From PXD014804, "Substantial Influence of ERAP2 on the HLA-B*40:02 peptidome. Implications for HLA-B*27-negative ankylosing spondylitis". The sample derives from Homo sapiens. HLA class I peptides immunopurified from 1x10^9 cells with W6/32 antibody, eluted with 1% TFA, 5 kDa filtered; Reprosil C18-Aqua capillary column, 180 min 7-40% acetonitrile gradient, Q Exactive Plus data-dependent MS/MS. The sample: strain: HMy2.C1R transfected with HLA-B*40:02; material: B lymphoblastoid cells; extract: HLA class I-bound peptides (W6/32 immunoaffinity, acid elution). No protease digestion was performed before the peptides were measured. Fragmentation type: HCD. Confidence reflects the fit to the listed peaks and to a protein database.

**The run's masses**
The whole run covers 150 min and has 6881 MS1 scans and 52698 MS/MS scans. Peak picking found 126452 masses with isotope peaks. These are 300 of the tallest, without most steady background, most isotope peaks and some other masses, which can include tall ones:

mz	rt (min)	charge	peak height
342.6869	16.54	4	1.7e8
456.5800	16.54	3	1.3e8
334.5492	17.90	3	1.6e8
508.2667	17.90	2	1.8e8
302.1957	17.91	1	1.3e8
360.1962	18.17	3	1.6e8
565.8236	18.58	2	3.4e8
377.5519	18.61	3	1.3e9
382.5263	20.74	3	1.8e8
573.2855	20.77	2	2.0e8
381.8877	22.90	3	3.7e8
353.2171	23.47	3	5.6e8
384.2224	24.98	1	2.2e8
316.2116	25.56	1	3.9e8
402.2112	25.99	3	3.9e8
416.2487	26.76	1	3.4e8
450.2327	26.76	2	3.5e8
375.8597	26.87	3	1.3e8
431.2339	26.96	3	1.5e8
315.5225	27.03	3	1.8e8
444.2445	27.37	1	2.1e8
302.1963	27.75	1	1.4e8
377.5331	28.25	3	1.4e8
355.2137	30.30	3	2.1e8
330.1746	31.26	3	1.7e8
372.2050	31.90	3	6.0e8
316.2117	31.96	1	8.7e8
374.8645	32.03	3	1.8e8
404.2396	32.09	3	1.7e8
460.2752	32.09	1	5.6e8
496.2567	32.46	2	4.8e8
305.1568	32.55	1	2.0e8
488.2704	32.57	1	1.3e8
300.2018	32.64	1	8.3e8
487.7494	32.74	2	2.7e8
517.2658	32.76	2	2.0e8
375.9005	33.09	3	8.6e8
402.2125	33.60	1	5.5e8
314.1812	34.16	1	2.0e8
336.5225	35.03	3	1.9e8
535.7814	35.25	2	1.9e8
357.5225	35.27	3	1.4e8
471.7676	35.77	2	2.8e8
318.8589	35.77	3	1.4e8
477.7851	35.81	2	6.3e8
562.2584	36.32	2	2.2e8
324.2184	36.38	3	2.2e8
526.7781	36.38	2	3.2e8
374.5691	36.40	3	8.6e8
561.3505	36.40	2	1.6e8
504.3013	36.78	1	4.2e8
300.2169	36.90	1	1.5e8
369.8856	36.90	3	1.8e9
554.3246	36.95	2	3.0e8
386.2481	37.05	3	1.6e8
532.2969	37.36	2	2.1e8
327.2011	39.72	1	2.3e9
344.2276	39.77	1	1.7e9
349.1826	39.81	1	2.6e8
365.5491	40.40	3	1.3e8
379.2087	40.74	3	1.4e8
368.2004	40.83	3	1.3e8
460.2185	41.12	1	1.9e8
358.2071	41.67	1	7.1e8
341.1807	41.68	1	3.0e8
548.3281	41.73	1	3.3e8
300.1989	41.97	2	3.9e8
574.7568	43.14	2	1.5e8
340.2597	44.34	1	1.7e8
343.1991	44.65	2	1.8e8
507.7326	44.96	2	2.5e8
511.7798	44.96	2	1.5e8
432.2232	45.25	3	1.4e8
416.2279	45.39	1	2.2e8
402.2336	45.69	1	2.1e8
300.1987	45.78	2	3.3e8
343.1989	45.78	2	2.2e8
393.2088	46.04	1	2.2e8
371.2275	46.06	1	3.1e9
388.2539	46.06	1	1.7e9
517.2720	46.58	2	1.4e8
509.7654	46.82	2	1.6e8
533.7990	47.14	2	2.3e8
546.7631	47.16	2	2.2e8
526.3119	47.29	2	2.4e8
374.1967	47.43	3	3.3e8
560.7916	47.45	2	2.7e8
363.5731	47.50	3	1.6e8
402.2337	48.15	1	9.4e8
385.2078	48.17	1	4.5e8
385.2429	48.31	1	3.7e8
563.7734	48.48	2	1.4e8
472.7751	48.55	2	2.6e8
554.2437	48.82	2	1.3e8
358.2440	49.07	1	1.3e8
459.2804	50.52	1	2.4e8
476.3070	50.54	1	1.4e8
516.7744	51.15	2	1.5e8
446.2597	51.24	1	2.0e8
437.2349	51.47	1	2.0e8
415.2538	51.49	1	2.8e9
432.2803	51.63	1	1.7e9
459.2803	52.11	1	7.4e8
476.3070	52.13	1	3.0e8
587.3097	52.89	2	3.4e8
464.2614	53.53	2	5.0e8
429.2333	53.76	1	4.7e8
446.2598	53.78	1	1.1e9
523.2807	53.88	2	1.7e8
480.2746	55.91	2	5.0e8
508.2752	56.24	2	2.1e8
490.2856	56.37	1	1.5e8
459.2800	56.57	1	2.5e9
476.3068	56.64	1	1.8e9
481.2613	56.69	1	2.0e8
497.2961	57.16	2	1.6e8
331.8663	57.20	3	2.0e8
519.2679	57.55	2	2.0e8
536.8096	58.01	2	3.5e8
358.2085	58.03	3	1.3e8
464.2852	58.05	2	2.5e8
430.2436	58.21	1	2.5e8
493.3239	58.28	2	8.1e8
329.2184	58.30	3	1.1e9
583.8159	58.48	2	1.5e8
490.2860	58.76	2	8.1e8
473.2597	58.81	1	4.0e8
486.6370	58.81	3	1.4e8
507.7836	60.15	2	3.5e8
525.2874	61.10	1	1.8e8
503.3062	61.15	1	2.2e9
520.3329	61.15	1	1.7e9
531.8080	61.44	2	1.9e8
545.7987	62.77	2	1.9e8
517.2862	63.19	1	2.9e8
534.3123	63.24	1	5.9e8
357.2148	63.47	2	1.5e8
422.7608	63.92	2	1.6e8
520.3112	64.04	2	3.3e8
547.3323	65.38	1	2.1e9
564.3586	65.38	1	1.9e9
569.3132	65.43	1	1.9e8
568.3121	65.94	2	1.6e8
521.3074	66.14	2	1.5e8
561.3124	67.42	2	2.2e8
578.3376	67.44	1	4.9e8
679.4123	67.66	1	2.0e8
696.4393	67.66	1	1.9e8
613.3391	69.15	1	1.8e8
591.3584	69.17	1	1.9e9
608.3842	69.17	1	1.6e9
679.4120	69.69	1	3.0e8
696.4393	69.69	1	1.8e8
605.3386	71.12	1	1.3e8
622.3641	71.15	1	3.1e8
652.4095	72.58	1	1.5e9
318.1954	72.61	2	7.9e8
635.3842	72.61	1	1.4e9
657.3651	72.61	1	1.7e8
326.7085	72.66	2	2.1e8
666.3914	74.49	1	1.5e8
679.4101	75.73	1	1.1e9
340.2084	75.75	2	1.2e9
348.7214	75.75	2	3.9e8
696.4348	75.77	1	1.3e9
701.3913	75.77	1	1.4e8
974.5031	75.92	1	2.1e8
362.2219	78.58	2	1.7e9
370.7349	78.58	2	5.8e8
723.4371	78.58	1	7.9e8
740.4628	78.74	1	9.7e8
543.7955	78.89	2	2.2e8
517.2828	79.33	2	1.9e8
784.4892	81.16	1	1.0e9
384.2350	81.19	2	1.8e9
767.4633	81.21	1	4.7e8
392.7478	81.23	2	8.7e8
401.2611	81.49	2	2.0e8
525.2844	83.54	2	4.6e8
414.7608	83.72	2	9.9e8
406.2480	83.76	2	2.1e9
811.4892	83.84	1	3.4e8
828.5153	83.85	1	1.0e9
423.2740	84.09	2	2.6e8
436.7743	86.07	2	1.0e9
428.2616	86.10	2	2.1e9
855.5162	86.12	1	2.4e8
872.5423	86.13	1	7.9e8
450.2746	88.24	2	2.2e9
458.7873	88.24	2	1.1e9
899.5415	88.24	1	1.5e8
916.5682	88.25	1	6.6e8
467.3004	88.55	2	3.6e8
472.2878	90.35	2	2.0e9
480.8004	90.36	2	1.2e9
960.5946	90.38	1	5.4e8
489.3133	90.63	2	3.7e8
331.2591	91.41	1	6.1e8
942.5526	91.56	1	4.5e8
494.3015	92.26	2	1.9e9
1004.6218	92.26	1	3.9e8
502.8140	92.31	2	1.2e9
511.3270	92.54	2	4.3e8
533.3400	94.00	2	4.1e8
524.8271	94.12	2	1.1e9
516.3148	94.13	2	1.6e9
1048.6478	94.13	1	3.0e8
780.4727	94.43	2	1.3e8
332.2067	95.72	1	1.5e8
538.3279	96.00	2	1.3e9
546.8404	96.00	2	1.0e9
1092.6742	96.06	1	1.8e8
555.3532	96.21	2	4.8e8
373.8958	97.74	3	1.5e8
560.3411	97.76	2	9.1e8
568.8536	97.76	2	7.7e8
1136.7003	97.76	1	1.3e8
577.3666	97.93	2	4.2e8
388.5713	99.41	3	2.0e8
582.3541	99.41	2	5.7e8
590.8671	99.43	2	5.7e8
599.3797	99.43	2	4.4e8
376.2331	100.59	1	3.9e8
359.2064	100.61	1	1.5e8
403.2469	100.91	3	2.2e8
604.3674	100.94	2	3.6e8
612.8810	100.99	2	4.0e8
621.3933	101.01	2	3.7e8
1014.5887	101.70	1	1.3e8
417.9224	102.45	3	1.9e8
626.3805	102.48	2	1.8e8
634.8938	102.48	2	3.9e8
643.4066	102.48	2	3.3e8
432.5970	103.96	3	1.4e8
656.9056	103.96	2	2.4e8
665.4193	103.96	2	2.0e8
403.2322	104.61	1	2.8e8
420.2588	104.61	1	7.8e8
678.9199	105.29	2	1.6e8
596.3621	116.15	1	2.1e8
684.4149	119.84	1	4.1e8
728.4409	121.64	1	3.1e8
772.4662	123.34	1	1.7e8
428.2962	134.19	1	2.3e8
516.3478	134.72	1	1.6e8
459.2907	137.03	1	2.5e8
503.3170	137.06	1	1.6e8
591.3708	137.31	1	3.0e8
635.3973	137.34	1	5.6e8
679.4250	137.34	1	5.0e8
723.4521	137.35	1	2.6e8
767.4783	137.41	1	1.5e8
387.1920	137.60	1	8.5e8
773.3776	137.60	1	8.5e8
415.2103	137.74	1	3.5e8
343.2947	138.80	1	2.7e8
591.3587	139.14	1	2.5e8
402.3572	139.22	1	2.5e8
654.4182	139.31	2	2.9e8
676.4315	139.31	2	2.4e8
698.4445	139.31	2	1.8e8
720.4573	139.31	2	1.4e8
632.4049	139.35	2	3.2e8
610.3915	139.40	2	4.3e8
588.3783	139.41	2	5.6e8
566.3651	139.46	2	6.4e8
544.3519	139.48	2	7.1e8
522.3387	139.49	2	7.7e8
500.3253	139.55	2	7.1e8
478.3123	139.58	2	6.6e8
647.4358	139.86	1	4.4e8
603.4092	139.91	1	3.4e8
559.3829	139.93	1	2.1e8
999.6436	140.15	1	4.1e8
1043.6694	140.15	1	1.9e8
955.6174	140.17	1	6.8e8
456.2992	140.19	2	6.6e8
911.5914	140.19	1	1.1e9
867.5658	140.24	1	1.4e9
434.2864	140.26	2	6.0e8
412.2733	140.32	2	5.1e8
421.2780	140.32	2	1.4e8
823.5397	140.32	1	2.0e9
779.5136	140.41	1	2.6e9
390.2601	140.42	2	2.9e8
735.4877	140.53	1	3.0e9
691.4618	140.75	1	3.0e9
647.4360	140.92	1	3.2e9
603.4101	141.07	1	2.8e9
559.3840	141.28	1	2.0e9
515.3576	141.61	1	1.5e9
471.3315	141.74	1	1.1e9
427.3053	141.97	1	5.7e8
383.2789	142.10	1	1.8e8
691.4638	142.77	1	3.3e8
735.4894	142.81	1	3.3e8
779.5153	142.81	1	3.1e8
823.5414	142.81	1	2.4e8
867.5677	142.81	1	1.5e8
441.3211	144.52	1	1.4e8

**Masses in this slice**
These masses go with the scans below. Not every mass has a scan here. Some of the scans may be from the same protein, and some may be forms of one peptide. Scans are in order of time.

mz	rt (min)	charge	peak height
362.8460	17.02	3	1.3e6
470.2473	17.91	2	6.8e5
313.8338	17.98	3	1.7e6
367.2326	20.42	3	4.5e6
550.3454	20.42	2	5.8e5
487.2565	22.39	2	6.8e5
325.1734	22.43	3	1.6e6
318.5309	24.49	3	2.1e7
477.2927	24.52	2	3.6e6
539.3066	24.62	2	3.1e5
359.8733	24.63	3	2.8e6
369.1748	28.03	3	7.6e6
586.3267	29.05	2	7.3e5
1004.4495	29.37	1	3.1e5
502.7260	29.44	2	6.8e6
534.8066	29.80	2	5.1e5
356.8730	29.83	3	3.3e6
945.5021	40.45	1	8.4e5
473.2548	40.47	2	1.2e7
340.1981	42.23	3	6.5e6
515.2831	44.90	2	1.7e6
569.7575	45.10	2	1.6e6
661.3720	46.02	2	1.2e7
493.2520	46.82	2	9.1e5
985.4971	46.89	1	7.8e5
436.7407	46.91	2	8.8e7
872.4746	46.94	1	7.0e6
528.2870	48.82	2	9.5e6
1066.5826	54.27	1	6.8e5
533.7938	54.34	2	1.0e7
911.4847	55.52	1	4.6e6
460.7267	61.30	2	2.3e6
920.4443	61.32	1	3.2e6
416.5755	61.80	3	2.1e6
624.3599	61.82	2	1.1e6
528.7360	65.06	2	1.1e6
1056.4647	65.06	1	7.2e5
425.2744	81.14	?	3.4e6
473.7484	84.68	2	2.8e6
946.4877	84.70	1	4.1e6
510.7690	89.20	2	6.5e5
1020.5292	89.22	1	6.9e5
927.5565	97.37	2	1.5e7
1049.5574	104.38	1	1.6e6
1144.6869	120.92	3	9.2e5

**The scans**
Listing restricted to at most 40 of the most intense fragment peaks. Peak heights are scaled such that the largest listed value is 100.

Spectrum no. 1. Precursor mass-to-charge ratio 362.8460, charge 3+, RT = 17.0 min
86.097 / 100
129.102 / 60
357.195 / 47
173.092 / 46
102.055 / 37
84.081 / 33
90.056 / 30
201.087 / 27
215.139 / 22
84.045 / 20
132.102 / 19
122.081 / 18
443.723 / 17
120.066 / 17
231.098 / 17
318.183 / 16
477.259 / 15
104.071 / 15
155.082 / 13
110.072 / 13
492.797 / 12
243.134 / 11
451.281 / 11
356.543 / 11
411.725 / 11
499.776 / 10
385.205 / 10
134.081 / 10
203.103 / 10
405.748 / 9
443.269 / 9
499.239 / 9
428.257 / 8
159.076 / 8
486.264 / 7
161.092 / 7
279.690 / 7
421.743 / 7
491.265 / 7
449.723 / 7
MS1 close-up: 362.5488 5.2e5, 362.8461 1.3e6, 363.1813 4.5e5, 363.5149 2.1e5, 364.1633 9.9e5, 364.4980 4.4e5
Shortlist:
1. AELEKHM(ox)AAA	0.25
From: Ribosome-binding protein 1 (RRBP1, Q9P2E9), if the peptide is right
Fragment assignments:
- L/I immonium, 86.097
- a2, 173.092
- E immonium, 102.055
- K-NH3 immonium, 84.081
- y1, 90.056
- b2, 201.087
- E-H2O immonium, 84.045
- y8(2+), 443.723
- H immonium, 110.072
- y8-CH4SO(2+), 411.725
- b9(2+), 499.239
- y2, 161.092

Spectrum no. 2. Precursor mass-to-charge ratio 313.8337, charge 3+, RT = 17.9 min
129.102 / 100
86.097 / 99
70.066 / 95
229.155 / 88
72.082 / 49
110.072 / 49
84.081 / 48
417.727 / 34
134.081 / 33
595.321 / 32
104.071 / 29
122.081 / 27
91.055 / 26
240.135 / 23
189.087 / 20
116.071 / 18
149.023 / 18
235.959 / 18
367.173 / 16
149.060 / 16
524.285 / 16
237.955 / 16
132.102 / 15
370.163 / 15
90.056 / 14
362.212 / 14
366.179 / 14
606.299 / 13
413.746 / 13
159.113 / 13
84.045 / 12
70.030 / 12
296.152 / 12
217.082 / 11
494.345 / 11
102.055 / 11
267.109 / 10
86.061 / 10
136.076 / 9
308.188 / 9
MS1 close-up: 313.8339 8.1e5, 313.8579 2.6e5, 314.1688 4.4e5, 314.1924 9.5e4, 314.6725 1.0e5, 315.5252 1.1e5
Shortlist:
1. SEKAGTHPL	0.99
From: Signaling lymphocytic activation molecule (SLAMF1, Q13291)
Fragment assignments:
- L/I immonium, 86.097
- P immonium, 70.066
- y2, 229.155
- H immonium, 110.072
- K-NH3 immonium, 84.081
- y8-H2O(2+), 417.727
- y6, 595.321
- a2, 189.087
- AGTH internal, 367.173
- y5, 524.285
- y1, 132.102
- y7(2+), 362.212
- E-H2O immonium, 84.045
- b2, 217.082
- E immonium, 102.055

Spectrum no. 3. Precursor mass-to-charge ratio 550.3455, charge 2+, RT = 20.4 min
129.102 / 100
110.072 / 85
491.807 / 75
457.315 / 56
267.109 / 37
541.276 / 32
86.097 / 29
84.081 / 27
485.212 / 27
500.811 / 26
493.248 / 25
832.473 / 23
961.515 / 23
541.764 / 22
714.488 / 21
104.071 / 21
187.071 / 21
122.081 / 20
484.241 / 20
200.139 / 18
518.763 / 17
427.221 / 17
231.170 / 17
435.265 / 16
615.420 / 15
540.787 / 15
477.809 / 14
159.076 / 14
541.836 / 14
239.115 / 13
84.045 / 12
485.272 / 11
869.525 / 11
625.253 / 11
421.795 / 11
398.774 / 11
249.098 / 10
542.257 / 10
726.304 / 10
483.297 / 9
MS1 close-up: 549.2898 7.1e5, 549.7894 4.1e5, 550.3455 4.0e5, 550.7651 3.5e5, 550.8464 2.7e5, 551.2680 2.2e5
Shortlist:
1. GEAKVKKQLV	0.99
From: Ribosome-binding protein 1 (RRBP1, Q9P2E9)
Fragment assignments:
- b9(2+), 491.807
- y8(2+), 457.315
- L/I immonium, 86.097
- K-NH3 immonium, 84.081
- y6, 714.488
- b2, 187.071
- y2, 231.170
- b8(2+), 435.265
- y5, 615.420
- a2, 159.076
- parent-NH3(2+), 541.836
- E-H2O immonium, 84.045
- b5, 485.272
- b8, 869.525
- y7(2+), 421.795
- b9-NH3(2+), 483.297

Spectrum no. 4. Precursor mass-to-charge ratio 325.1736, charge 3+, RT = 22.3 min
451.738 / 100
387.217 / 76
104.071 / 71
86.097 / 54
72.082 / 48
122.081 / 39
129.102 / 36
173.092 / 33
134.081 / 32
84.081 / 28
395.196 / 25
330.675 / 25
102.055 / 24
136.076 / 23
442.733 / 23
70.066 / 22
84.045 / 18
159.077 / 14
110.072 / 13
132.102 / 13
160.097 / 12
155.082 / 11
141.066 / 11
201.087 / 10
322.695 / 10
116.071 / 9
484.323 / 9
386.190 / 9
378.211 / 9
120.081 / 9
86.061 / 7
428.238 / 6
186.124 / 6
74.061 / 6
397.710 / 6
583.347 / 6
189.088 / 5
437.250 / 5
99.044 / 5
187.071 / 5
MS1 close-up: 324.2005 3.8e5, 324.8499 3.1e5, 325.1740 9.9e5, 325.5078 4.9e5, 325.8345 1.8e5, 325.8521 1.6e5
Shortlist:
1. AEERERLA	0.99
From: Plectin (PLEC, Q15149)
Fragment assignments:
- y7(2+), 451.738
- y6(2+), 387.217
- L/I immonium, 86.097
- a2, 173.092
- E immonium, 102.055
- b7(2+), 442.733
- E-H2O immonium, 84.045
- b2, 201.087
- y5(2+), 322.695
- b6(2+), 386.190
- y6-H2O(2+), 378.211

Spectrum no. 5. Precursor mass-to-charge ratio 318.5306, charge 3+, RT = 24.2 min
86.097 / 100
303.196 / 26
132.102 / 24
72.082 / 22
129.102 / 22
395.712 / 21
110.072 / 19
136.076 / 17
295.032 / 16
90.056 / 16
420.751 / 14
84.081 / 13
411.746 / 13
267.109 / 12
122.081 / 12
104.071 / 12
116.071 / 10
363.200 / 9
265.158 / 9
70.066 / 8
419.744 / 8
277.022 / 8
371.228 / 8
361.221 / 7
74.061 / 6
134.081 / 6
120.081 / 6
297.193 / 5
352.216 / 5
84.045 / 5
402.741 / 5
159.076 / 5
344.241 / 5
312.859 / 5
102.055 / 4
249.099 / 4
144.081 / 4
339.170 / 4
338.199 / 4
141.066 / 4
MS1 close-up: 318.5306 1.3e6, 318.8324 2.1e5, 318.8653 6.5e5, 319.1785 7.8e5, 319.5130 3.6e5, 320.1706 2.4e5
Shortlist:
1. HEVKKVTL	0.90
From: Apoptotic chromatin condensation inducer in the nucleus (ACIN1, Q9UKV3)
Fragment assignments:
- L/I immonium, 86.097
- y1, 132.102
- V immonium, 72.082
- H immonium, 110.072
- K-NH3 immonium, 84.081
- b7(2+), 411.746
- b2, 267.109
- b6(2+), 361.221
- T immonium, 74.061
- b6-H2O(2+), 352.216
- E-H2O immonium, 84.045
- b7-H2O(2+), 402.741
- y6(2+), 344.241
- parent-NH3(3+), 312.859
- E immonium, 102.055
- b2-H2O, 249.099

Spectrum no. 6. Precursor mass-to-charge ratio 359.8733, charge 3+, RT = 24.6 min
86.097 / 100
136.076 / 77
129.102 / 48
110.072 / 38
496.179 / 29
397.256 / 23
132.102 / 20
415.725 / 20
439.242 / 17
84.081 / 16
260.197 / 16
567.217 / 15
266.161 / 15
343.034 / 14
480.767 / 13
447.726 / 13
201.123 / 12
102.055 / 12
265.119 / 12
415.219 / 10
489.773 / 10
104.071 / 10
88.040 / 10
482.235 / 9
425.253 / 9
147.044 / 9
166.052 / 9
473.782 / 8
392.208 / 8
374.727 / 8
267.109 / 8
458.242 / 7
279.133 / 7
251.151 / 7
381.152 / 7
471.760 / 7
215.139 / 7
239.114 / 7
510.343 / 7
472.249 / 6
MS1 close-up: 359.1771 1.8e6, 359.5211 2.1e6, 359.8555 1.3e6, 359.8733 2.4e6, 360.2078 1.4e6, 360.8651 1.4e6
Shortlist:
1. VETHTIHKI	0.99
From: Glucocorticoid modulatory element-binding protein 1 (GMEB1, Q9Y692)
Fragment assignments:
- L/I immonium, 86.097
- H immonium, 110.072
- y3, 397.256
- y1, 132.102
- K-NH3 immonium, 84.081
- y2, 260.197
- y8-H2O(2+), 480.767
- a2, 201.123
- E immonium, 102.055
- y8(2+), 489.773
- y7(2+), 425.253
- y6(2+), 374.727
- y4, 510.343

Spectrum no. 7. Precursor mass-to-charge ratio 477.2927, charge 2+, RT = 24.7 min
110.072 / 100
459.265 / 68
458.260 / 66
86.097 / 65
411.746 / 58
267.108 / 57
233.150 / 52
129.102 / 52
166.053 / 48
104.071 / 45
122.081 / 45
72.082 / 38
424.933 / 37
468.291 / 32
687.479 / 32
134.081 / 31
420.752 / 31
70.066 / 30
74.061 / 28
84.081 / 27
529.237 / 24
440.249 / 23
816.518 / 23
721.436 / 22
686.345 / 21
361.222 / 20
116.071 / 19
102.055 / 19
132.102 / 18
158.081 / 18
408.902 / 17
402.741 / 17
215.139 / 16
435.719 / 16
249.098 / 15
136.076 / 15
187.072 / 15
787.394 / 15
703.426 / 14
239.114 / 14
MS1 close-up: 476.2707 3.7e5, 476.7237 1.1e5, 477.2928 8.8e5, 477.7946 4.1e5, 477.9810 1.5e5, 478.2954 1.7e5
Same neutral mass as scan 5, in a different charge state and at about the same time. The peaks in common include scan 5's b2, b6(2+), b7(2+) and y1.
Shortlist:
1. HEVKKVTL	0.99
From: Apoptotic chromatin condensation inducer in the nucleus (ACIN1, Q9UKV3)
Fragment assignments:
- H immonium, 110.072
- L/I immonium, 86.097
- b7(2+), 411.746
- b2, 267.108
- y2, 233.150
- V immonium, 72.082
- parent-H2O(2+), 468.291
- y6, 687.479
- T immonium, 74.061
- K-NH3 immonium, 84.081
- y7, 816.518
- b6, 721.436
- b6(2+), 361.222
- E immonium, 102.055
- y1, 132.102
- b7-H2O(2+), 402.741
- y2-H2O, 215.139
- b2-H2O, 249.098
- b6-H2O, 703.426
- a2, 239.114

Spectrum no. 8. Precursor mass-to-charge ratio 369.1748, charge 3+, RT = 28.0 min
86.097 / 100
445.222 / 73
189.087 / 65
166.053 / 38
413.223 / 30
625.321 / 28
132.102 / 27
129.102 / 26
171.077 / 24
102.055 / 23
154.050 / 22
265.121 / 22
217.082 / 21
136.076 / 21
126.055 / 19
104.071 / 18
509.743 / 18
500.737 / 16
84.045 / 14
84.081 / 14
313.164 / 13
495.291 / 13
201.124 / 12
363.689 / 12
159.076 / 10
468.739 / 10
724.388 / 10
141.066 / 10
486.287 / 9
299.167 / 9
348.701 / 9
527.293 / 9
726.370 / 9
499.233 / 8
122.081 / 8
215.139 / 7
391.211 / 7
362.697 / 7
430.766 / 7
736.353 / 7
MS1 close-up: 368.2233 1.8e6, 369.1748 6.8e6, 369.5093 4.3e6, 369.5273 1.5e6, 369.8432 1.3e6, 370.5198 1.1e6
Shortlist:
1. SEYARPHVM(ox)	0.99
From: Atrophin-1 (ATN1, P54259) (or a close relative)
Fragment assignments:
- y7(2+), 445.222
- a2, 189.087
- y1, 166.053
- y7-CH4SO(2+), 413.223
- E immonium, 102.055
- y2, 265.121
- b2, 217.082
- Y immonium, 136.076
- y8(2+), 509.743
- y8-H2O(2+), 500.737
- E-H2O immonium, 84.045
- y2-CH4SO, 201.124
- y6(2+), 363.689
- y6, 726.370
- y4, 499.233
- YAR internal, 391.211

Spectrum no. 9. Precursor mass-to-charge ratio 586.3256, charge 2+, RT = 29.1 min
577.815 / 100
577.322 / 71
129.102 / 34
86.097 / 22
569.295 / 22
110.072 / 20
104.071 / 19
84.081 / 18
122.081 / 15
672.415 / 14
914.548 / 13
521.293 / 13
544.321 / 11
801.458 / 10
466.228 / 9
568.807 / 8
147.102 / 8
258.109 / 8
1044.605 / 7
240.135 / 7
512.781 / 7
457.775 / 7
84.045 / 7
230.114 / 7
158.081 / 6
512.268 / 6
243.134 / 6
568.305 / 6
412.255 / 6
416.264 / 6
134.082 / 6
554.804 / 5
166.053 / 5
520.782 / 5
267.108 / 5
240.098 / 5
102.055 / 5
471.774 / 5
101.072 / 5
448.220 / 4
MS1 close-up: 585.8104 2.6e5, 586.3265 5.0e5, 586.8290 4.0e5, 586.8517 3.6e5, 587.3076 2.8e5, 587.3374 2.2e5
Shortlist:
1. QELEKQRQL	0.99
From: Plectin (PLEC, Q15149)
Fragment assignments:
- parent-NH3(2+), 577.815
- parent-H2O(2+), 577.322
- L/I immonium, 86.097
- K-NH3 immonium, 84.081
- y5, 672.415
- y7, 914.548
- y4, 544.321
- y6, 801.458
- b2, 258.109
- y7(2+), 457.775
- E-H2O immonium, 84.045
- a2, 230.114
- b8-NH3(2+), 512.268
- y2-NH3, 243.134
- y3, 416.264
- b8(2+), 520.782
- b2-H2O, 240.098
- E immonium, 102.055
- a1, 101.072

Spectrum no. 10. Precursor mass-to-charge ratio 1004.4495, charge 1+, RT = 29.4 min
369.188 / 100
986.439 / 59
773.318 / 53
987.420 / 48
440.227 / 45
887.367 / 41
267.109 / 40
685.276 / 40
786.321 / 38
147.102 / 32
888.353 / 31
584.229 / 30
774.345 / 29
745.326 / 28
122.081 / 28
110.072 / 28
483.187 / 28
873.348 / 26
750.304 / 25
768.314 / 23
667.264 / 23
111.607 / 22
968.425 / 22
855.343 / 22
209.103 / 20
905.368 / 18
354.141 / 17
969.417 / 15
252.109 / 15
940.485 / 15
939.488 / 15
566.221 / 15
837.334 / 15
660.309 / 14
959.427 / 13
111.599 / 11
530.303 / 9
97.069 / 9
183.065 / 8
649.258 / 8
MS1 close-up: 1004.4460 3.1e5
Shortlist:
1. TENGYAHNV	0.90
From: Kinetochore protein NDC80 homolog (NDC80, O14777)
Fragment assignments:
- y3, 369.188
- parent-H2O, 986.439
- b7, 773.318
- parent-NH3, 987.420
- y4, 440.227
- b8, 887.367
- y7, 774.345
- a7, 745.326
- H immonium, 110.072
- y6, 660.309
Apparently also in the isolation window: HESETTTSL, 1+, precursor 1004.45. Ions: b2 267.109, b3 354.141, b4 483.187, b5 584.229, b6 685.276, b7 786.321

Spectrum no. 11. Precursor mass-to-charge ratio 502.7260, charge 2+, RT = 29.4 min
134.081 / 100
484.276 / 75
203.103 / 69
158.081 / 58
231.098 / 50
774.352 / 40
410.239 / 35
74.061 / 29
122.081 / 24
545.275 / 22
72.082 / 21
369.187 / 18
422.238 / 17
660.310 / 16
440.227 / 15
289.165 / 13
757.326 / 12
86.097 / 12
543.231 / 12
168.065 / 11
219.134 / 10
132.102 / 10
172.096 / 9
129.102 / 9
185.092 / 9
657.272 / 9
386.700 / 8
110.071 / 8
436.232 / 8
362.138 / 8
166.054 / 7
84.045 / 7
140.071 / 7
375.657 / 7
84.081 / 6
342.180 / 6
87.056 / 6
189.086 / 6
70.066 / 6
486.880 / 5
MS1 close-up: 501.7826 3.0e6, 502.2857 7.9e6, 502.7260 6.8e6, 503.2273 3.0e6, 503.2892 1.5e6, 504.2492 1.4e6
Same neutral mass as scan 10, in a different charge state and at about the same time. The peaks in common include scan 10's y3, y4, y6 and y7.
Shortlist:
1. TENGYAHNV	0.99
From: Kinetochore protein NDC80 homolog (NDC80, O14777)
Fragment assignments:
- a2, 203.103
- b2, 231.098
- y7, 774.352
- a1, 74.061
- V immonium, 72.082
- y3, 369.187
- y6, 660.310
- y4, 440.227
- y7-NH3, 757.326
- H immonium, 110.071
- E-H2O immonium, 84.045
- N immonium, 87.056

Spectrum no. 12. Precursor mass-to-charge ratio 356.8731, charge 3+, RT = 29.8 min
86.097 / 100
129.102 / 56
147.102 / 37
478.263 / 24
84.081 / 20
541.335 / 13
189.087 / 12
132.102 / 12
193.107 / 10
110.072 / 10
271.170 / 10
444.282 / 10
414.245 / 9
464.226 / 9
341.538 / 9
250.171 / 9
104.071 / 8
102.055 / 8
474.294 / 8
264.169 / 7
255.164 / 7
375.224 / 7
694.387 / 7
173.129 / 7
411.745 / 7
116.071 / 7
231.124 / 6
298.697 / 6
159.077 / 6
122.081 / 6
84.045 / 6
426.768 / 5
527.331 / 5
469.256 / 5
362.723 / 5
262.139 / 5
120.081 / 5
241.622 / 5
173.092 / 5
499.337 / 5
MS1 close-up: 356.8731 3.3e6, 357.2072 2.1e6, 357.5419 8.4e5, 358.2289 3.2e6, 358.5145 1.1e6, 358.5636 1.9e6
Shortlist:
1. SEKHLVKDL	0.99
From: Cyclin-dependent kinase 12 (CDK12, Q9NYV4)
Fragment assignments:
- L/I immonium, 86.097
- K-NH3 immonium, 84.081
- a2, 189.087
- y1, 132.102
- H immonium, 110.072
- b4-H2O, 464.226
- E immonium, 102.055
- y4, 474.294
- y3, 375.224
- b6, 694.387
- b7(2+), 411.745
- E-H2O immonium, 84.045
- y7(2+), 426.768
- b8(2+), 469.256
- y6(2+), 362.723
- b4(2+), 241.622
- b3(2+), 173.092

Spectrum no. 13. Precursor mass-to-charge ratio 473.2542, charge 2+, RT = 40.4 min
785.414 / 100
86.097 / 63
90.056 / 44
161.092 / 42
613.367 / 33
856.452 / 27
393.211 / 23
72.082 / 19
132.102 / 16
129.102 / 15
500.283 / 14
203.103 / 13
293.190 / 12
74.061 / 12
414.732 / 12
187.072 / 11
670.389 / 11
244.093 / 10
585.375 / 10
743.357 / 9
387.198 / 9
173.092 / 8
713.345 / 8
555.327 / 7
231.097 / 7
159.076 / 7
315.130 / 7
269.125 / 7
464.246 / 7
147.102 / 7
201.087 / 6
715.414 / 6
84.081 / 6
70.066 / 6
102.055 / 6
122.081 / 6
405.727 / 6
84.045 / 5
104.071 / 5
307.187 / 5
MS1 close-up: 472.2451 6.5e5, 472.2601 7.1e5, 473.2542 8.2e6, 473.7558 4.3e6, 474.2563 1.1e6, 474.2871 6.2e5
Shortlist:
1. TERLIGDAA	0.99
From: Heat shock cognate 71 kDa protein (HSPA8, P11142) (or a close relative)
Fragment assignments:
- b7, 785.414
- L/I immonium, 86.097
- y1, 90.056
- y2, 161.092
- b5, 613.367
- b8, 856.452
- b7(2+), 393.211
- b4, 500.283
- a2, 203.103
- a1, 74.061
- DA internal, 187.072
- b6, 670.389
- GDA internal, 244.093
- a5, 585.375
- b3, 387.198
- b2, 231.097
- DA-CO internal, 159.076
- y4-H2O, 315.130
- parent-H2O(2+), 464.246
- y7, 715.414
- E immonium, 102.055
- E-H2O immonium, 84.045
- b5(2+), 307.187

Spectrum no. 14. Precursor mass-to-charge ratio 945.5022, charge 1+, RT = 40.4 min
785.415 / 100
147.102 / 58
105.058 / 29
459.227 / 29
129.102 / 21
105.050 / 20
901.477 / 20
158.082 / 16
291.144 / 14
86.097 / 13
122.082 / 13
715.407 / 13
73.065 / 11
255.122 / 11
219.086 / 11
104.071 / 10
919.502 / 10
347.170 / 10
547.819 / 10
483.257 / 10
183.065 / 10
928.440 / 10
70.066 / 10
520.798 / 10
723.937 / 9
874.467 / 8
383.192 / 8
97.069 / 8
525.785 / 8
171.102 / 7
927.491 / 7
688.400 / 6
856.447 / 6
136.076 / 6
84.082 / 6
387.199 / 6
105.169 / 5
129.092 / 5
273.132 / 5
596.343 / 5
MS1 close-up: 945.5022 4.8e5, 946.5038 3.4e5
The same neutral mass as scan 13, in a different charge state and at about the same time. Recurring here: scan 13's b3, b7, b8 and y7.
Shortlist:
1. TERLIGDAA	0.99
From: Heat shock cognate 71 kDa protein (HSPA8, P11142) (or a close relative)
Fragment assignments:
- b7, 785.415
- L/I immonium, 86.097
- y7, 715.407
- b4-NH3, 483.257
- parent-H2O, 927.491
- b8, 856.447
- b3, 387.199
- b5-NH3, 596.343

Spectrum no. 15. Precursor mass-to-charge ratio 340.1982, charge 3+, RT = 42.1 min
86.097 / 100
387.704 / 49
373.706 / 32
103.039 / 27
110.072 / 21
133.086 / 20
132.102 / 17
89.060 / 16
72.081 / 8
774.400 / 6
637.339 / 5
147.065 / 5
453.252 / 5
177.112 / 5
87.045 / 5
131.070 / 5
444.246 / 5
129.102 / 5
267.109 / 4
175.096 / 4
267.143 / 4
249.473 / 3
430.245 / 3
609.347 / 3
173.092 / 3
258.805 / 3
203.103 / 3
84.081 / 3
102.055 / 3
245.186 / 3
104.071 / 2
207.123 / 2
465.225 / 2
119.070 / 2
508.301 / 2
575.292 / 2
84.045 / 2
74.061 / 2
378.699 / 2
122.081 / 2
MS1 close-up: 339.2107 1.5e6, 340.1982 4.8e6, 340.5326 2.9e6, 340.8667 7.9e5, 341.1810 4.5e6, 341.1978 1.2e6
Shortlist:
1. HETRIHIL	0.99
From: Nuclear pore complex protein Nup205 (NUP205, Q92621)
Fragment assignments:
- L/I immonium, 86.097
- b6(2+), 387.704
- H immonium, 110.072
- y1, 132.102
- b6, 774.400
- b5, 637.339
- b7(2+), 444.246
- b2, 267.109
- a5, 609.347
- E immonium, 102.055
- y2, 245.186
- TRIH internal, 508.301
- E-H2O immonium, 84.045
- T immonium, 74.061
- b6-H2O(2+), 378.699

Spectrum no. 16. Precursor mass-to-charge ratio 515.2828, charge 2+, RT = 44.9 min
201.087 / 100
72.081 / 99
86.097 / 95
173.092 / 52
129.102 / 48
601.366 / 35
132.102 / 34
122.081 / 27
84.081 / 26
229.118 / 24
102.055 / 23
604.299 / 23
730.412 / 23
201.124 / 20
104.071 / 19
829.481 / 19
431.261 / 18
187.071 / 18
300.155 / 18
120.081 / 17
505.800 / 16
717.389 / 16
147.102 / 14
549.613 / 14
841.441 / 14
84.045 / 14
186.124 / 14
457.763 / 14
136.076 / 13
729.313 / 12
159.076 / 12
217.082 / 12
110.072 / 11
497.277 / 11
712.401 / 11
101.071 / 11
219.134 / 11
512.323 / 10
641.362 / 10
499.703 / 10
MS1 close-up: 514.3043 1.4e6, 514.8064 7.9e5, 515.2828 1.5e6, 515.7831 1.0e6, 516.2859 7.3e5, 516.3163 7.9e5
Shortlist:
1. AEVEGLGKGVA	0.99
From: Plectin (PLEC, Q15149)
Fragment assignments:
- b2, 201.087
- V immonium, 72.081
- L/I immonium, 86.097
- a2, 173.092
- y7, 601.366
- K-NH3 immonium, 84.081
- EV internal, 229.118
- E immonium, 102.055
- y8, 730.412
- EV-CO internal, 201.124
- y9, 829.481
- y5, 431.261
- EG internal, 187.071
- b3, 300.155
- b9, 841.441
- E-H2O immonium, 84.045
- GK internal, 186.124
- EG-CO internal, 159.076
- y8-H2O, 712.401

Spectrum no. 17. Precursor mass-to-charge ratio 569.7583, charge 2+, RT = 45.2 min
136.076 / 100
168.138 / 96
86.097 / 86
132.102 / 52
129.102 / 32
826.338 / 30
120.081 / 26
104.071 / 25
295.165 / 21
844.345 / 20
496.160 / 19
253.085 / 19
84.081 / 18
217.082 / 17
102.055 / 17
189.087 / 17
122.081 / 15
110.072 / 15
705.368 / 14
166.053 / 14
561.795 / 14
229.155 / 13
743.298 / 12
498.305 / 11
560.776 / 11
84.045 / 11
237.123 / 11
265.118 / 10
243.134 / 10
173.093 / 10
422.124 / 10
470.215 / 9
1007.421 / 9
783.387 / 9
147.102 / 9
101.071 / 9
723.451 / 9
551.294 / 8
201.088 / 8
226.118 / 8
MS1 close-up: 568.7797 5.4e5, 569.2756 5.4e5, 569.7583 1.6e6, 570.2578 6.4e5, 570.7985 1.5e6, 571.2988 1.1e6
Shortlist:
1. VEHM(ox)TETYL	0.90
From: snRNA-activating protein complex subunit 2 (SNAPC2, Q13487)
Fragment assignments:
- Y immonium, 136.076
- L/I immonium, 86.097
- y1, 132.102
- b7-H2O, 826.338
- y2, 295.165
- b7, 844.345
- E immonium, 102.055
- H immonium, 110.072
- b6, 743.298
- E-H2O immonium, 84.045
- TY-CO internal, 237.123
- TY internal, 265.118
- b8, 1007.421

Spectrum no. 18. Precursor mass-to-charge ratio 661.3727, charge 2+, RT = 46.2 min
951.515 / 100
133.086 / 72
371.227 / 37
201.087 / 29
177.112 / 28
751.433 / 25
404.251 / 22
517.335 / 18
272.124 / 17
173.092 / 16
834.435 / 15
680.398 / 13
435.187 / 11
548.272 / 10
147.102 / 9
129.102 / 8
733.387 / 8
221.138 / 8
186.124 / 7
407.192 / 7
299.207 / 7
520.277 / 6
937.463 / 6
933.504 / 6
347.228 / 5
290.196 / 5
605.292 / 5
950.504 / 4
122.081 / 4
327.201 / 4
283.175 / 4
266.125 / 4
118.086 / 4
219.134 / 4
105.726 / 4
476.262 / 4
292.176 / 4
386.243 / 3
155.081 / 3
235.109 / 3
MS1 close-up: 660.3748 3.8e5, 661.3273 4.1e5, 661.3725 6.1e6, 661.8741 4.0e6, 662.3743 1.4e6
Shortlist:
1. KEIAEAYLGKTV	0.99
From: Heat shock cognate 71 kDa protein (HSPA8, P11142)
Fragment assignments:
- y9, 951.515
- b3, 371.227
- AE internal, 201.087
- y7, 751.433
- y4, 404.251
- y5, 517.335
- AEA internal, 272.124
- AE-CO internal, 173.092
- y6, 680.398
- AEAY internal, 435.187
- GK internal, 186.124
- LGK internal, 299.207
- y9-H2O, 933.504
- y3, 347.228
- y1, 118.086
- y2, 219.134
- y9(2+), 476.262
- y4-H2O, 386.243
- AY internal, 235.109

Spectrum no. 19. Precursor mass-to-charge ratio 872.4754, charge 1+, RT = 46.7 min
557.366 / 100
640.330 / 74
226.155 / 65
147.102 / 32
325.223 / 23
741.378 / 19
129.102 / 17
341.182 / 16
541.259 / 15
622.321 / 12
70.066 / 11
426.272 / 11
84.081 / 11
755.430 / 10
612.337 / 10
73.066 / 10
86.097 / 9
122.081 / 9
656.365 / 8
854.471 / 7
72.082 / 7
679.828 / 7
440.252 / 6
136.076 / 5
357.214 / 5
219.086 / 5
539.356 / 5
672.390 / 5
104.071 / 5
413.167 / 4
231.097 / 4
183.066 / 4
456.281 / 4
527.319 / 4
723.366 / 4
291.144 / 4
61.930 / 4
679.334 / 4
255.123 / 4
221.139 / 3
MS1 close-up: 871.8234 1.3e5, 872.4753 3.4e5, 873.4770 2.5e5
Shortlist:
1. AEDPKVTL	0.98
From: DNA dC->dU-editing enzyme APOBEC-3G (APOBEC3G, Q9HC16)
Fragment assignments:
- y5, 557.366
- b6, 640.330
- PK internal, 226.155
- PKV internal, 325.223
- b7, 741.378
- DPK internal, 341.182
- b5, 541.259
- b6-H2O, 622.321
- P immonium, 70.066
- PKVT internal, 426.272
- K-NH3 immonium, 84.081
- a6, 612.337
- L/I immonium, 86.097
- V immonium, 72.082
- DPKV internal, 440.252
- y5-H2O, 539.356
- y6, 672.390
- b4, 413.167
- b7-H2O, 723.366

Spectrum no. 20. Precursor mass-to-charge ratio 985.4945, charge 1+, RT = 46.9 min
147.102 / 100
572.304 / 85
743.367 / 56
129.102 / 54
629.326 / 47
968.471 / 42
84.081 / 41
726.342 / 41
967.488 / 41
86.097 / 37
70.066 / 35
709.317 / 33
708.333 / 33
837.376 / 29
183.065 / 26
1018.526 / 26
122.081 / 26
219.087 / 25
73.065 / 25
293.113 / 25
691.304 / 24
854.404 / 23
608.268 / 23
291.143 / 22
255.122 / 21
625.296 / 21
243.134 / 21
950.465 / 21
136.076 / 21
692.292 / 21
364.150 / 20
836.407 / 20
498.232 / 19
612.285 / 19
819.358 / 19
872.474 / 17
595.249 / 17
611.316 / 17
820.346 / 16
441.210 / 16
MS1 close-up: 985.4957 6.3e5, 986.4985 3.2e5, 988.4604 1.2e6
Shortlist:
1. LENGPNTQL	0.99
From: Ribosome-binding protein 1 (RRBP1, Q9P2E9)
Fragment assignments:
- y5, 572.304
- y7, 743.367
- y6, 629.326
- parent-NH3, 968.471
- b7, 726.342
- parent-H2O, 967.488
- L/I immonium, 86.097
- P immonium, 70.066
- b7-NH3, 709.317
- b7-H2O, 708.333
- b8-NH3, 837.376
- b8, 854.404
- b6-NH3, 608.268
- b6, 625.296
- b2, 243.134
- y6-H2O, 611.316
- PNTQ internal, 441.210

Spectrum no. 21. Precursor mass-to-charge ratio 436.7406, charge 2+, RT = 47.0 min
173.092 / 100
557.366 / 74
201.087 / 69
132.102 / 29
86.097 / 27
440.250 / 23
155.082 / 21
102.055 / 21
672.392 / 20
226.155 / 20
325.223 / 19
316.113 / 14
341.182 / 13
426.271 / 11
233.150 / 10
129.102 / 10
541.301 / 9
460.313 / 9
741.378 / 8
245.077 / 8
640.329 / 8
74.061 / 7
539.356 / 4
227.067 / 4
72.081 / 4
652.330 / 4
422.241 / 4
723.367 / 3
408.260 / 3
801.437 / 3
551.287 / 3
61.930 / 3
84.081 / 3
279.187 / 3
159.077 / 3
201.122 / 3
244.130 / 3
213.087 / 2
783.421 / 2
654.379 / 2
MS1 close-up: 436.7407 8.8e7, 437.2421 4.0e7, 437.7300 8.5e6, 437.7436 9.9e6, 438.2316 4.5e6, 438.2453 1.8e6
The same neutral mass as scan 19, at another charge and at about the same time. The peaks in common include that scan's b6, b7, y5 and y6.
Shortlist:
1. AEDPKVTL	0.99
From: DNA dC->dU-editing enzyme APOBEC-3G (APOBEC3G, Q9HC16)
Fragment assignments:
- a2, 173.092
- y5, 557.366
- b2, 201.087
- y1, 132.102
- L/I immonium, 86.097
- DPKV internal, 440.250
- E immonium, 102.055
- y6, 672.392
- PK internal, 226.155
- PKV internal, 325.223
- b3, 316.113
- DPK internal, 341.182
- PKVT internal, 426.271
- y2, 233.150
- y4, 460.313
- b7, 741.378
- ED internal, 245.077
- b6, 640.329
- T immonium, 74.061
- y5-H2O, 539.356
- ED-H2O internal, 227.067
- V immonium, 72.081
- b7-H2O, 723.367
- y7, 801.437
- K-NH3 immonium, 84.081
- y5(2+), 279.187
- VT internal, 201.122
- DP internal, 213.087
- y7-H2O, 783.421
- y6-H2O, 654.379

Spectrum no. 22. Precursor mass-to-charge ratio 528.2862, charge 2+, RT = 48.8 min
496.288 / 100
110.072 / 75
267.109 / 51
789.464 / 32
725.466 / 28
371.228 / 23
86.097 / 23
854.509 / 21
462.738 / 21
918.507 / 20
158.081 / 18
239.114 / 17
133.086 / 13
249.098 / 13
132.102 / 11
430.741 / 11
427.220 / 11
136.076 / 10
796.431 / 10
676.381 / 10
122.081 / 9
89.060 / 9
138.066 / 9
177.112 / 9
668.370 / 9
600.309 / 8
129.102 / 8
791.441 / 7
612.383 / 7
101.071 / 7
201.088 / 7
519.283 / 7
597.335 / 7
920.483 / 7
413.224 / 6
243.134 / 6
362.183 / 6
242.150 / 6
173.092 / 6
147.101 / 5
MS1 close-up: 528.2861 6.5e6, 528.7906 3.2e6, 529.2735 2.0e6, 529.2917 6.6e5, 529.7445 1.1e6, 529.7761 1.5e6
Shortlist:
1. HEIGRM(ox)LAL	0.99
From: Nuclear pore complex protein Nup205 (NUP205, Q92621)
Fragment assignments:
- parent-CH4SO(2+), 496.288
- H immonium, 110.072
- b2, 267.109
- y7, 789.464
- y7-CH4SO, 725.466
- L/I immonium, 86.097
- y8-CH4SO, 854.509
- b8(2+), 462.738
- y8, 918.507
- a2, 239.114
- b2-H2O, 249.098
- y1, 132.102
- b7(2+), 427.220
- y6, 676.381
- y6-CH4SO, 612.383
- parent-H2O(2+), 519.283
- EI internal, 243.134
- b3-H2O, 362.183

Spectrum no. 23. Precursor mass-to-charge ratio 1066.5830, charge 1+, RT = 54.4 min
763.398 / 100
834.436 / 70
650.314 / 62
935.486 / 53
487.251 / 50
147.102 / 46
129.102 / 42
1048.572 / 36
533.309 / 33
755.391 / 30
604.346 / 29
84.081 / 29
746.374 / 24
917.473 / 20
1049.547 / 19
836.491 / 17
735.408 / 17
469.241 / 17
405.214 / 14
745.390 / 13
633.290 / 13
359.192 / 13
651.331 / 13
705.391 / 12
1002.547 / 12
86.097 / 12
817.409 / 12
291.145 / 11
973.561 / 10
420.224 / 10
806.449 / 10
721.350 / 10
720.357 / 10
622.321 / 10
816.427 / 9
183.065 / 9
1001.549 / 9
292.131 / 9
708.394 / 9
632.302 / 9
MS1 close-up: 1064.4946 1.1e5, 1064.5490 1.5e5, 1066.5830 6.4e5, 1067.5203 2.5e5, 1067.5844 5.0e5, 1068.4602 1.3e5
Shortlist:
1. TEKQYIATI	0.99
From: Nuclear pore complex protein Nup205 (NUP205, Q92621)
Fragment assignments:
- b6, 763.398
- b7, 834.436
- b5, 650.314
- b8, 935.486
- b4, 487.251
- parent-H2O, 1048.572
- KQYI internal, 533.309
- K-NH3 immonium, 84.081
- b6-NH3, 746.374
- b8-H2O, 917.473
- parent-NH3, 1049.547
- y7, 836.491
- a6, 735.408
- b4-H2O, 469.241
- QYI internal, 405.214
- b6-H2O, 745.390
- b5-NH3, 633.290
- b3, 359.192
- L/I immonium, 86.097
- b7-NH3, 817.409
- KQY internal, 420.224
- a5, 622.321
- b7-H2O, 816.427
- QY internal, 292.131
- y6, 708.394
- b5-H2O, 632.302

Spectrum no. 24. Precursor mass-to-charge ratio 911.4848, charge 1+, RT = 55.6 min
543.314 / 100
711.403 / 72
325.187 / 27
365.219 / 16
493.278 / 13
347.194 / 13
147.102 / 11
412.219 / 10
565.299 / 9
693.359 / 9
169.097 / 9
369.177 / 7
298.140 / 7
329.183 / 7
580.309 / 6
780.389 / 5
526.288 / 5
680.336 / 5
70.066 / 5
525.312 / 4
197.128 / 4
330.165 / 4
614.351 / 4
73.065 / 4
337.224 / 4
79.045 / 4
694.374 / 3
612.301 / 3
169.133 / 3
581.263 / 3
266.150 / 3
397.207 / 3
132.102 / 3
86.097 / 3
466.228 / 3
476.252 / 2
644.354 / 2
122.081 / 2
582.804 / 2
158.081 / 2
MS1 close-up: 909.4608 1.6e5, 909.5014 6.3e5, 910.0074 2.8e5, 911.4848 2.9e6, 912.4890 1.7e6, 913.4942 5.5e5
Shortlist:
1. AEPAPVQSL	0.99
From: Glycoprotein endo-alpha-1,2-mannosidase-like protein (MANEAL, Q5VSG8)
Fragment assignments:
- y5, 543.314
- y7, 711.403
- PVQ internal, 325.187
- PAPV internal, 365.219
- PAPVQ internal, 493.278
- y3, 347.194
- PVQS internal, 412.219
- b6, 565.299
- b7, 693.359
- PA internal, 169.097
- b4, 369.177
- b3, 298.140
- y3-H2O, 329.183
- PAPVQS internal, 580.309
- b8, 780.389
- y5-NH3, 526.288
- P immonium, 70.066
- PV internal, 197.128
- y6, 614.351
- y7-NH3, 694.374
- PV-CO internal, 169.133
- PAP internal, 266.150
- y1, 132.102
- L/I immonium, 86.097
- b5, 466.228

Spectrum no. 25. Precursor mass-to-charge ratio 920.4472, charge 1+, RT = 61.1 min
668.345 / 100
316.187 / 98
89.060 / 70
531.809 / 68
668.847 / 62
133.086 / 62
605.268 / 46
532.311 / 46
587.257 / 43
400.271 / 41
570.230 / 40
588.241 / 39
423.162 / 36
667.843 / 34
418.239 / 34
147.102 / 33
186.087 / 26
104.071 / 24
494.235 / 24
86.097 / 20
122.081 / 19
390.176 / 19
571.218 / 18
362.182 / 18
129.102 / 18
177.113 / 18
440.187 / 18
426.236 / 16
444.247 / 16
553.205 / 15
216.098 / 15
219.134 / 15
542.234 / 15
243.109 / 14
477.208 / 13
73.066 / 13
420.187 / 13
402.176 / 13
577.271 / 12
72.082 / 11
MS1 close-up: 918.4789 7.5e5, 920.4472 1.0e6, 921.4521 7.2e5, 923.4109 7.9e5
Shortlist:
1. GQGFSQPSL	0.95
From: Prolyl endopeptidase-like (PREPL, Q4J6C6)
Fragment assignments:
- y3, 316.187
- b6, 605.268
- b6-H2O, 587.257
- b6-NH3, 588.241
- b2, 186.087
- L/I immonium, 86.097
- b4, 390.176
- a4, 362.182
- y4-H2O, 426.236
- y4, 444.247
- y2, 219.134
- b3, 243.109
- b5, 477.208
- QGFS internal, 420.187
- a6, 577.271

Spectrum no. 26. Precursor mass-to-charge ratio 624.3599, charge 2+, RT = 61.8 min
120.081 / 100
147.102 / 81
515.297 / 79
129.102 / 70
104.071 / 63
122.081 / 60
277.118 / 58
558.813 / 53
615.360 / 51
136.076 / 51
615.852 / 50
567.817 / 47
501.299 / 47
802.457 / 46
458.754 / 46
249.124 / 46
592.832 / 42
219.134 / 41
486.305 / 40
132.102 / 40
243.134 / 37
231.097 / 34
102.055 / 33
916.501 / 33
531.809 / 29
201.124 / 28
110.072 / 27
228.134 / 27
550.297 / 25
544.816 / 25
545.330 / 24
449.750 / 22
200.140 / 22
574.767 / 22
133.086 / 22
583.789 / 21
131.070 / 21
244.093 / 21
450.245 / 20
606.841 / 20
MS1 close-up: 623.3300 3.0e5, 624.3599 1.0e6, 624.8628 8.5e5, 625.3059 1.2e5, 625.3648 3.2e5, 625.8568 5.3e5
Shortlist:
1. FEIRQKNLSL	0.95
From: Crooked neck-like protein 1 (CRNKL1, Q9BZJ0)
Fragment assignments:
- F immonium, 120.081
- b8(2+), 515.297
- b2, 277.118
- b9(2+), 558.813
- parent-H2O(2+), 615.360
- parent-NH3(2+), 615.852
- b6, 802.457
- b7(2+), 458.754
- a2, 249.124
- y2, 219.134
- y8(2+), 486.305
- y1, 132.102
- EI internal, 243.134
- E immonium, 102.055
- b7, 916.501
- y2-H2O, 201.124
- NL internal, 228.134
- b9-NH3(2+), 550.297
- b7-H2O(2+), 449.750
- NL-CO internal, 200.140
- b7-NH3(2+), 450.245

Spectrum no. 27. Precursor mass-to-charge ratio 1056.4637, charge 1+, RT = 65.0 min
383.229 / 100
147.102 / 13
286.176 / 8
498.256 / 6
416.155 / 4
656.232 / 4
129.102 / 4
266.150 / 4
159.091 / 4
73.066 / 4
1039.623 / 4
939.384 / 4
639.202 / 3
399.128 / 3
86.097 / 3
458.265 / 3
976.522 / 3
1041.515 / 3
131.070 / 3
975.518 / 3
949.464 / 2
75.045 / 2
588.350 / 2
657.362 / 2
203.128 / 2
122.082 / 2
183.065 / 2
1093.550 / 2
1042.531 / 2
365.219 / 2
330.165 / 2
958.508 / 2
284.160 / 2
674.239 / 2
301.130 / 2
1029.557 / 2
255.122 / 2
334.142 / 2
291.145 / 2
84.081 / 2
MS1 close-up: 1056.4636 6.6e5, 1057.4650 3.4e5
Shortlist:
1. EEWNDPPAV	0.99
From: Exostosin-2 (EXT2, Q93063)
Fragment assignments:
- y4, 383.229
- y3, 286.176
- y5, 498.256
- WND internal, 416.155
- b5-H2O, 656.232
- PPA internal, 266.150
- W immonium, 159.091
- b8, 939.384
- y4-H2O, 365.219
- b5, 674.239
- WN internal, 301.130

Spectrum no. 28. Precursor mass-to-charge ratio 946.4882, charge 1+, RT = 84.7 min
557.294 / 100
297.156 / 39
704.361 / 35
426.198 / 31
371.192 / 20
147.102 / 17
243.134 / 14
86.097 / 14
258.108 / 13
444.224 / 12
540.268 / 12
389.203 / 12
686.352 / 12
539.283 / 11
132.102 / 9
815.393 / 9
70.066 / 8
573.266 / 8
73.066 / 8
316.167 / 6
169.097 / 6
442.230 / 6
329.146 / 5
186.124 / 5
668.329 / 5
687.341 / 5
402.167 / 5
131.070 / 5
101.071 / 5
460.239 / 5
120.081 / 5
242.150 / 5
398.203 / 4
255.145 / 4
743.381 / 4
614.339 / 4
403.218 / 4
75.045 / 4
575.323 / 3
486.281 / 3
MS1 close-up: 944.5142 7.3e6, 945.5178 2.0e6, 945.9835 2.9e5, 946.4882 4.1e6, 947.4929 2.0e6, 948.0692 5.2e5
Shortlist:
1. LEFPAQEL	0.99
From: Transcription elongation factor SPT5 (SUPT5H, O00267)
Fragment assignments:
- y5, 557.294
- PAQ internal, 297.156
- y6, 704.361
- PAQE internal, 426.198
- y3-H2O, 371.192
- b2, 243.134
- L/I immonium, 86.097
- QE internal, 258.108
- FPAQ internal, 444.224
- y5-NH3, 540.268
- y3, 389.203
- b6, 686.352
- y5-H2O, 539.283
- y1, 132.102
- b7, 815.393
- P immonium, 70.066
- FPA internal, 316.167
- PA internal, 169.097
- y4-H2O, 442.230
- AQE internal, 329.146
- y6-NH3, 687.341
- Q immonium, 101.071
- y4, 460.239
- F immonium, 120.081

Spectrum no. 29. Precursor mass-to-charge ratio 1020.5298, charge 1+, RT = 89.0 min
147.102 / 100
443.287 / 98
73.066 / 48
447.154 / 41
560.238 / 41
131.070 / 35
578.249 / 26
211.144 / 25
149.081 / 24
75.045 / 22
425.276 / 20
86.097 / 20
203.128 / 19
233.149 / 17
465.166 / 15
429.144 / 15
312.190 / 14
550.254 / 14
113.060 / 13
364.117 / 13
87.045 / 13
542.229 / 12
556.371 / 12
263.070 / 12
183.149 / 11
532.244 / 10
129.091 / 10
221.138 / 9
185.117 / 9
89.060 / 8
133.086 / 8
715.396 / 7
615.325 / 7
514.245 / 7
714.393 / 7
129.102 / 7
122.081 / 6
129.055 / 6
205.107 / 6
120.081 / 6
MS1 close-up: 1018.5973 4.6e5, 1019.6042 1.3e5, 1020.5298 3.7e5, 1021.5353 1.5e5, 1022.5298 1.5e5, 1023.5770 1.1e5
Shortlist:
1. M(ox)DTTLPLTL	0.99
From: Prolyl endopeptidase-like (PREPL, Q4J6C6)
Fragment assignments:
- y4, 443.287
- b4-H2O, 447.154
- b5-H2O, 560.238
- b5, 578.249
- y4-H2O, 425.276
- L/I immonium, 86.097
- y2, 233.149
- b4, 465.166
- TLP internal, 312.190
- a5, 550.254
- b3, 364.117
- y5, 556.371
- b2, 263.070

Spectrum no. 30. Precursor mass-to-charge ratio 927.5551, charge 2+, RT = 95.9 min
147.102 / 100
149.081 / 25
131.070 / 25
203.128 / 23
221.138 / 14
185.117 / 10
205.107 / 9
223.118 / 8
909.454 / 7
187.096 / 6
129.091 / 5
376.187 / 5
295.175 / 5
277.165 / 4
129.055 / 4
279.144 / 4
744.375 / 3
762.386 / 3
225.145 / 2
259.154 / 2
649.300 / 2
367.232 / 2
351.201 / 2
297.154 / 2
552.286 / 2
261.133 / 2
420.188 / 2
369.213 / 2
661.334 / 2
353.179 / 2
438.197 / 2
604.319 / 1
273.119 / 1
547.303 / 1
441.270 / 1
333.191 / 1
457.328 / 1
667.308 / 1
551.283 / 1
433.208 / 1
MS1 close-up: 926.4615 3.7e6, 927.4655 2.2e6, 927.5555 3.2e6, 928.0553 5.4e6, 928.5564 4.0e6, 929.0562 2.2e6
Shortlist: unknown

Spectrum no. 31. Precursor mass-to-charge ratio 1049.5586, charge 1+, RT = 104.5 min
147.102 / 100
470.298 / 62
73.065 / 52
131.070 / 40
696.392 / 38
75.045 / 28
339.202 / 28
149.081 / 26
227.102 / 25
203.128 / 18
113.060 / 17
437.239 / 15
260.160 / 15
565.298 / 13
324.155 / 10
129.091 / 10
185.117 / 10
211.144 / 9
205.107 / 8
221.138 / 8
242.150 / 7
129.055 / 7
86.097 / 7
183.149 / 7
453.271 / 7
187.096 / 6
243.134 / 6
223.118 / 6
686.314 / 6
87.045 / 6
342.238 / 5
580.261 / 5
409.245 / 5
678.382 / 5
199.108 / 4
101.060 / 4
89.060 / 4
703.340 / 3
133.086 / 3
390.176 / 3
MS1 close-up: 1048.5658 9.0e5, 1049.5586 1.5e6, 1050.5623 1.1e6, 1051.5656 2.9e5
Shortlist:
1. (pyro)-QEIPEPLQL	0.90
From: Nuclear pore complex protein Nup205 (NUP205, Q92621)
Fragment assignments:
- y4, 470.298
- y6, 696.392
- PLQ internal, 339.202
- IPEP internal, 437.239
- y2, 260.160
- PEPLQ internal, 565.298
- PEP internal, 324.155
- y2-H2O, 242.150
- L/I immonium, 86.097
- y4-NH3, 453.271
- b5, 580.261
- y6-H2O, 678.382

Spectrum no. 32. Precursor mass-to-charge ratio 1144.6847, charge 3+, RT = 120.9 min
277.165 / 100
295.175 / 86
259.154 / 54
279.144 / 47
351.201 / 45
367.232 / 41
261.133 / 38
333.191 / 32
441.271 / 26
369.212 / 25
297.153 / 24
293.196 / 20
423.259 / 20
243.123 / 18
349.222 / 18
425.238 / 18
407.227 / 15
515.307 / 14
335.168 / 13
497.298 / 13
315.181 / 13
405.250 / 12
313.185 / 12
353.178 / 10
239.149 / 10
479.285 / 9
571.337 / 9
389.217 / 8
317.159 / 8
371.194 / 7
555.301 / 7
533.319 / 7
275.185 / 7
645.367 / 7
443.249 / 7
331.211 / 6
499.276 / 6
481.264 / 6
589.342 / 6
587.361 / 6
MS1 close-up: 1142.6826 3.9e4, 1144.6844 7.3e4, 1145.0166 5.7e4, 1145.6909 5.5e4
Shortlist: no peptide assigned

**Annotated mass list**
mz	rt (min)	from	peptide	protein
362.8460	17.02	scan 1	AELEKHM(ox)AAA (only a guess)	RRBP1, if the peptide is right
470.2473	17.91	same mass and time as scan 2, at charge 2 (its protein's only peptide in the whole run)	SEKAGTHPL	SLAMF1 (rests on one peptide)
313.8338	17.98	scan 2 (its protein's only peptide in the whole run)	SEKAGTHPL	SLAMF1 (rests on one peptide)
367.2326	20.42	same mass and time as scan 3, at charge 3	GEAKVKKQLV	RRBP1
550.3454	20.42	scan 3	GEAKVKKQLV	RRBP1
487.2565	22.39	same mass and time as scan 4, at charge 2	AEERERLA	PLEC
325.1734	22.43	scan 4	AEERERLA	PLEC
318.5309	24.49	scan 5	HEVKKVTL	ACIN1
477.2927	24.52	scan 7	HEVKKVTL	ACIN1
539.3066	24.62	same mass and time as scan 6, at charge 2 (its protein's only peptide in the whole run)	VETHTIHKI	GMEB1 (rests on one peptide)
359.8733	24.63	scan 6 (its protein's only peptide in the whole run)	VETHTIHKI	GMEB1 (rests on one peptide)
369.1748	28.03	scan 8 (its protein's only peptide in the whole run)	SEYARPHVM(ox)	ATN1 (or a close relative) (rests on one peptide)
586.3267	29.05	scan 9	QELEKQRQL	PLEC
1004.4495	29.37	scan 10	TENGYAHNV	NDC80
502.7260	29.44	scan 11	TENGYAHNV	NDC80
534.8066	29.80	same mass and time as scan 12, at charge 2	SEKHLVKDL	CDK12
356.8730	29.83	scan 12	SEKHLVKDL	CDK12
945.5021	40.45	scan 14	TERLIGDAA	HSPA8 (or a close relative)
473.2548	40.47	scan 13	TERLIGDAA	HSPA8 (or a close relative)
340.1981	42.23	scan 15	HETRIHIL	NUP205
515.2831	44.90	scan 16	AEVEGLGKGVA	PLEC
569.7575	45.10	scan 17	VEHM(ox)TETYL	SNAPC2
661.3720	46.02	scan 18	KEIAEAYLGKTV	HSPA8
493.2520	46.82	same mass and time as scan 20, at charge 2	LENGPNTQL	RRBP1
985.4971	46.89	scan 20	LENGPNTQL	RRBP1
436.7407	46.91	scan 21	AEDPKVTL	APOBEC3G
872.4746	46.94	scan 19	AEDPKVTL	APOBEC3G
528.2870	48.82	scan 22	HEIGRM(ox)LAL	NUP205
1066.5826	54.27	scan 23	TEKQYIATI	NUP205
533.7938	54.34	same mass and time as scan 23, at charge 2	TEKQYIATI	NUP205
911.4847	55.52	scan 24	AEPAPVQSL	MANEAL
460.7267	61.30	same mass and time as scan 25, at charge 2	GQGFSQPSL	PREPL
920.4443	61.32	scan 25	GQGFSQPSL	PREPL
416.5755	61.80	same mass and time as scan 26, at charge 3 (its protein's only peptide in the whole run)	FEIRQKNLSL	CRNKL1 (rests on one peptide)
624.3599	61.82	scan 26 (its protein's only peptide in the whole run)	FEIRQKNLSL	CRNKL1 (rests on one peptide)
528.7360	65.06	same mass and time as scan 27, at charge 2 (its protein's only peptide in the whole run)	EEWNDPPAV	EXT2 (rests on one peptide)
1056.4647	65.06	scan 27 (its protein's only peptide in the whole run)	EEWNDPPAV	EXT2 (rests on one peptide)
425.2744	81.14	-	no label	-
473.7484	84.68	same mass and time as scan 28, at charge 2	LEFPAQEL	SUPT5H
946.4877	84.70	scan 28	LEFPAQEL	SUPT5H
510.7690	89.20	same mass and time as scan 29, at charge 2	M(ox)DTTLPLTL	PREPL
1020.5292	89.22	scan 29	M(ox)DTTLPLTL	PREPL
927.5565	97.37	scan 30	no label	-
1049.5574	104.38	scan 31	(pyro)-QEIPEPLQL	NUP205
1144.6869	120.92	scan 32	no label	-

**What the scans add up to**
- Scans 3 and 20: 2 peptides of Ribosome-binding protein 1 (RRBP1, Q9P2E9). These scans cover residues 740-749 and 787-795 of its 1410 residues. Scan 1 may belong here too.
- Scans 4, 9 and 16: 3 peptides of Plectin (PLEC, Q15149). These scans cover residues 1168-1178, 1493-1500 and 1829-1837 of its 4684 residues.
- Scans 13, 14 and 18: 2 peptides of Heat shock cognate 71 kDa protein (HSPA8, P11142). These scans cover residues 47-55 and 128-139 of its 646 residues. 1 of the peptides could also come from a close relative.
- Scans 15, 22, 23 and 31: 4 peptides of Nuclear pore complex protein Nup205 (NUP205, Q92621). These scans cover residues 302-310, 981-988, 1193-1201 and 1489-1497 of its 2012 residues.
- Scans 25 and 29: 2 peptides of Prolyl endopeptidase-like (PREPL, Q4J6C6). These scans cover residues 544-552 and 593-601 of its 727 residues.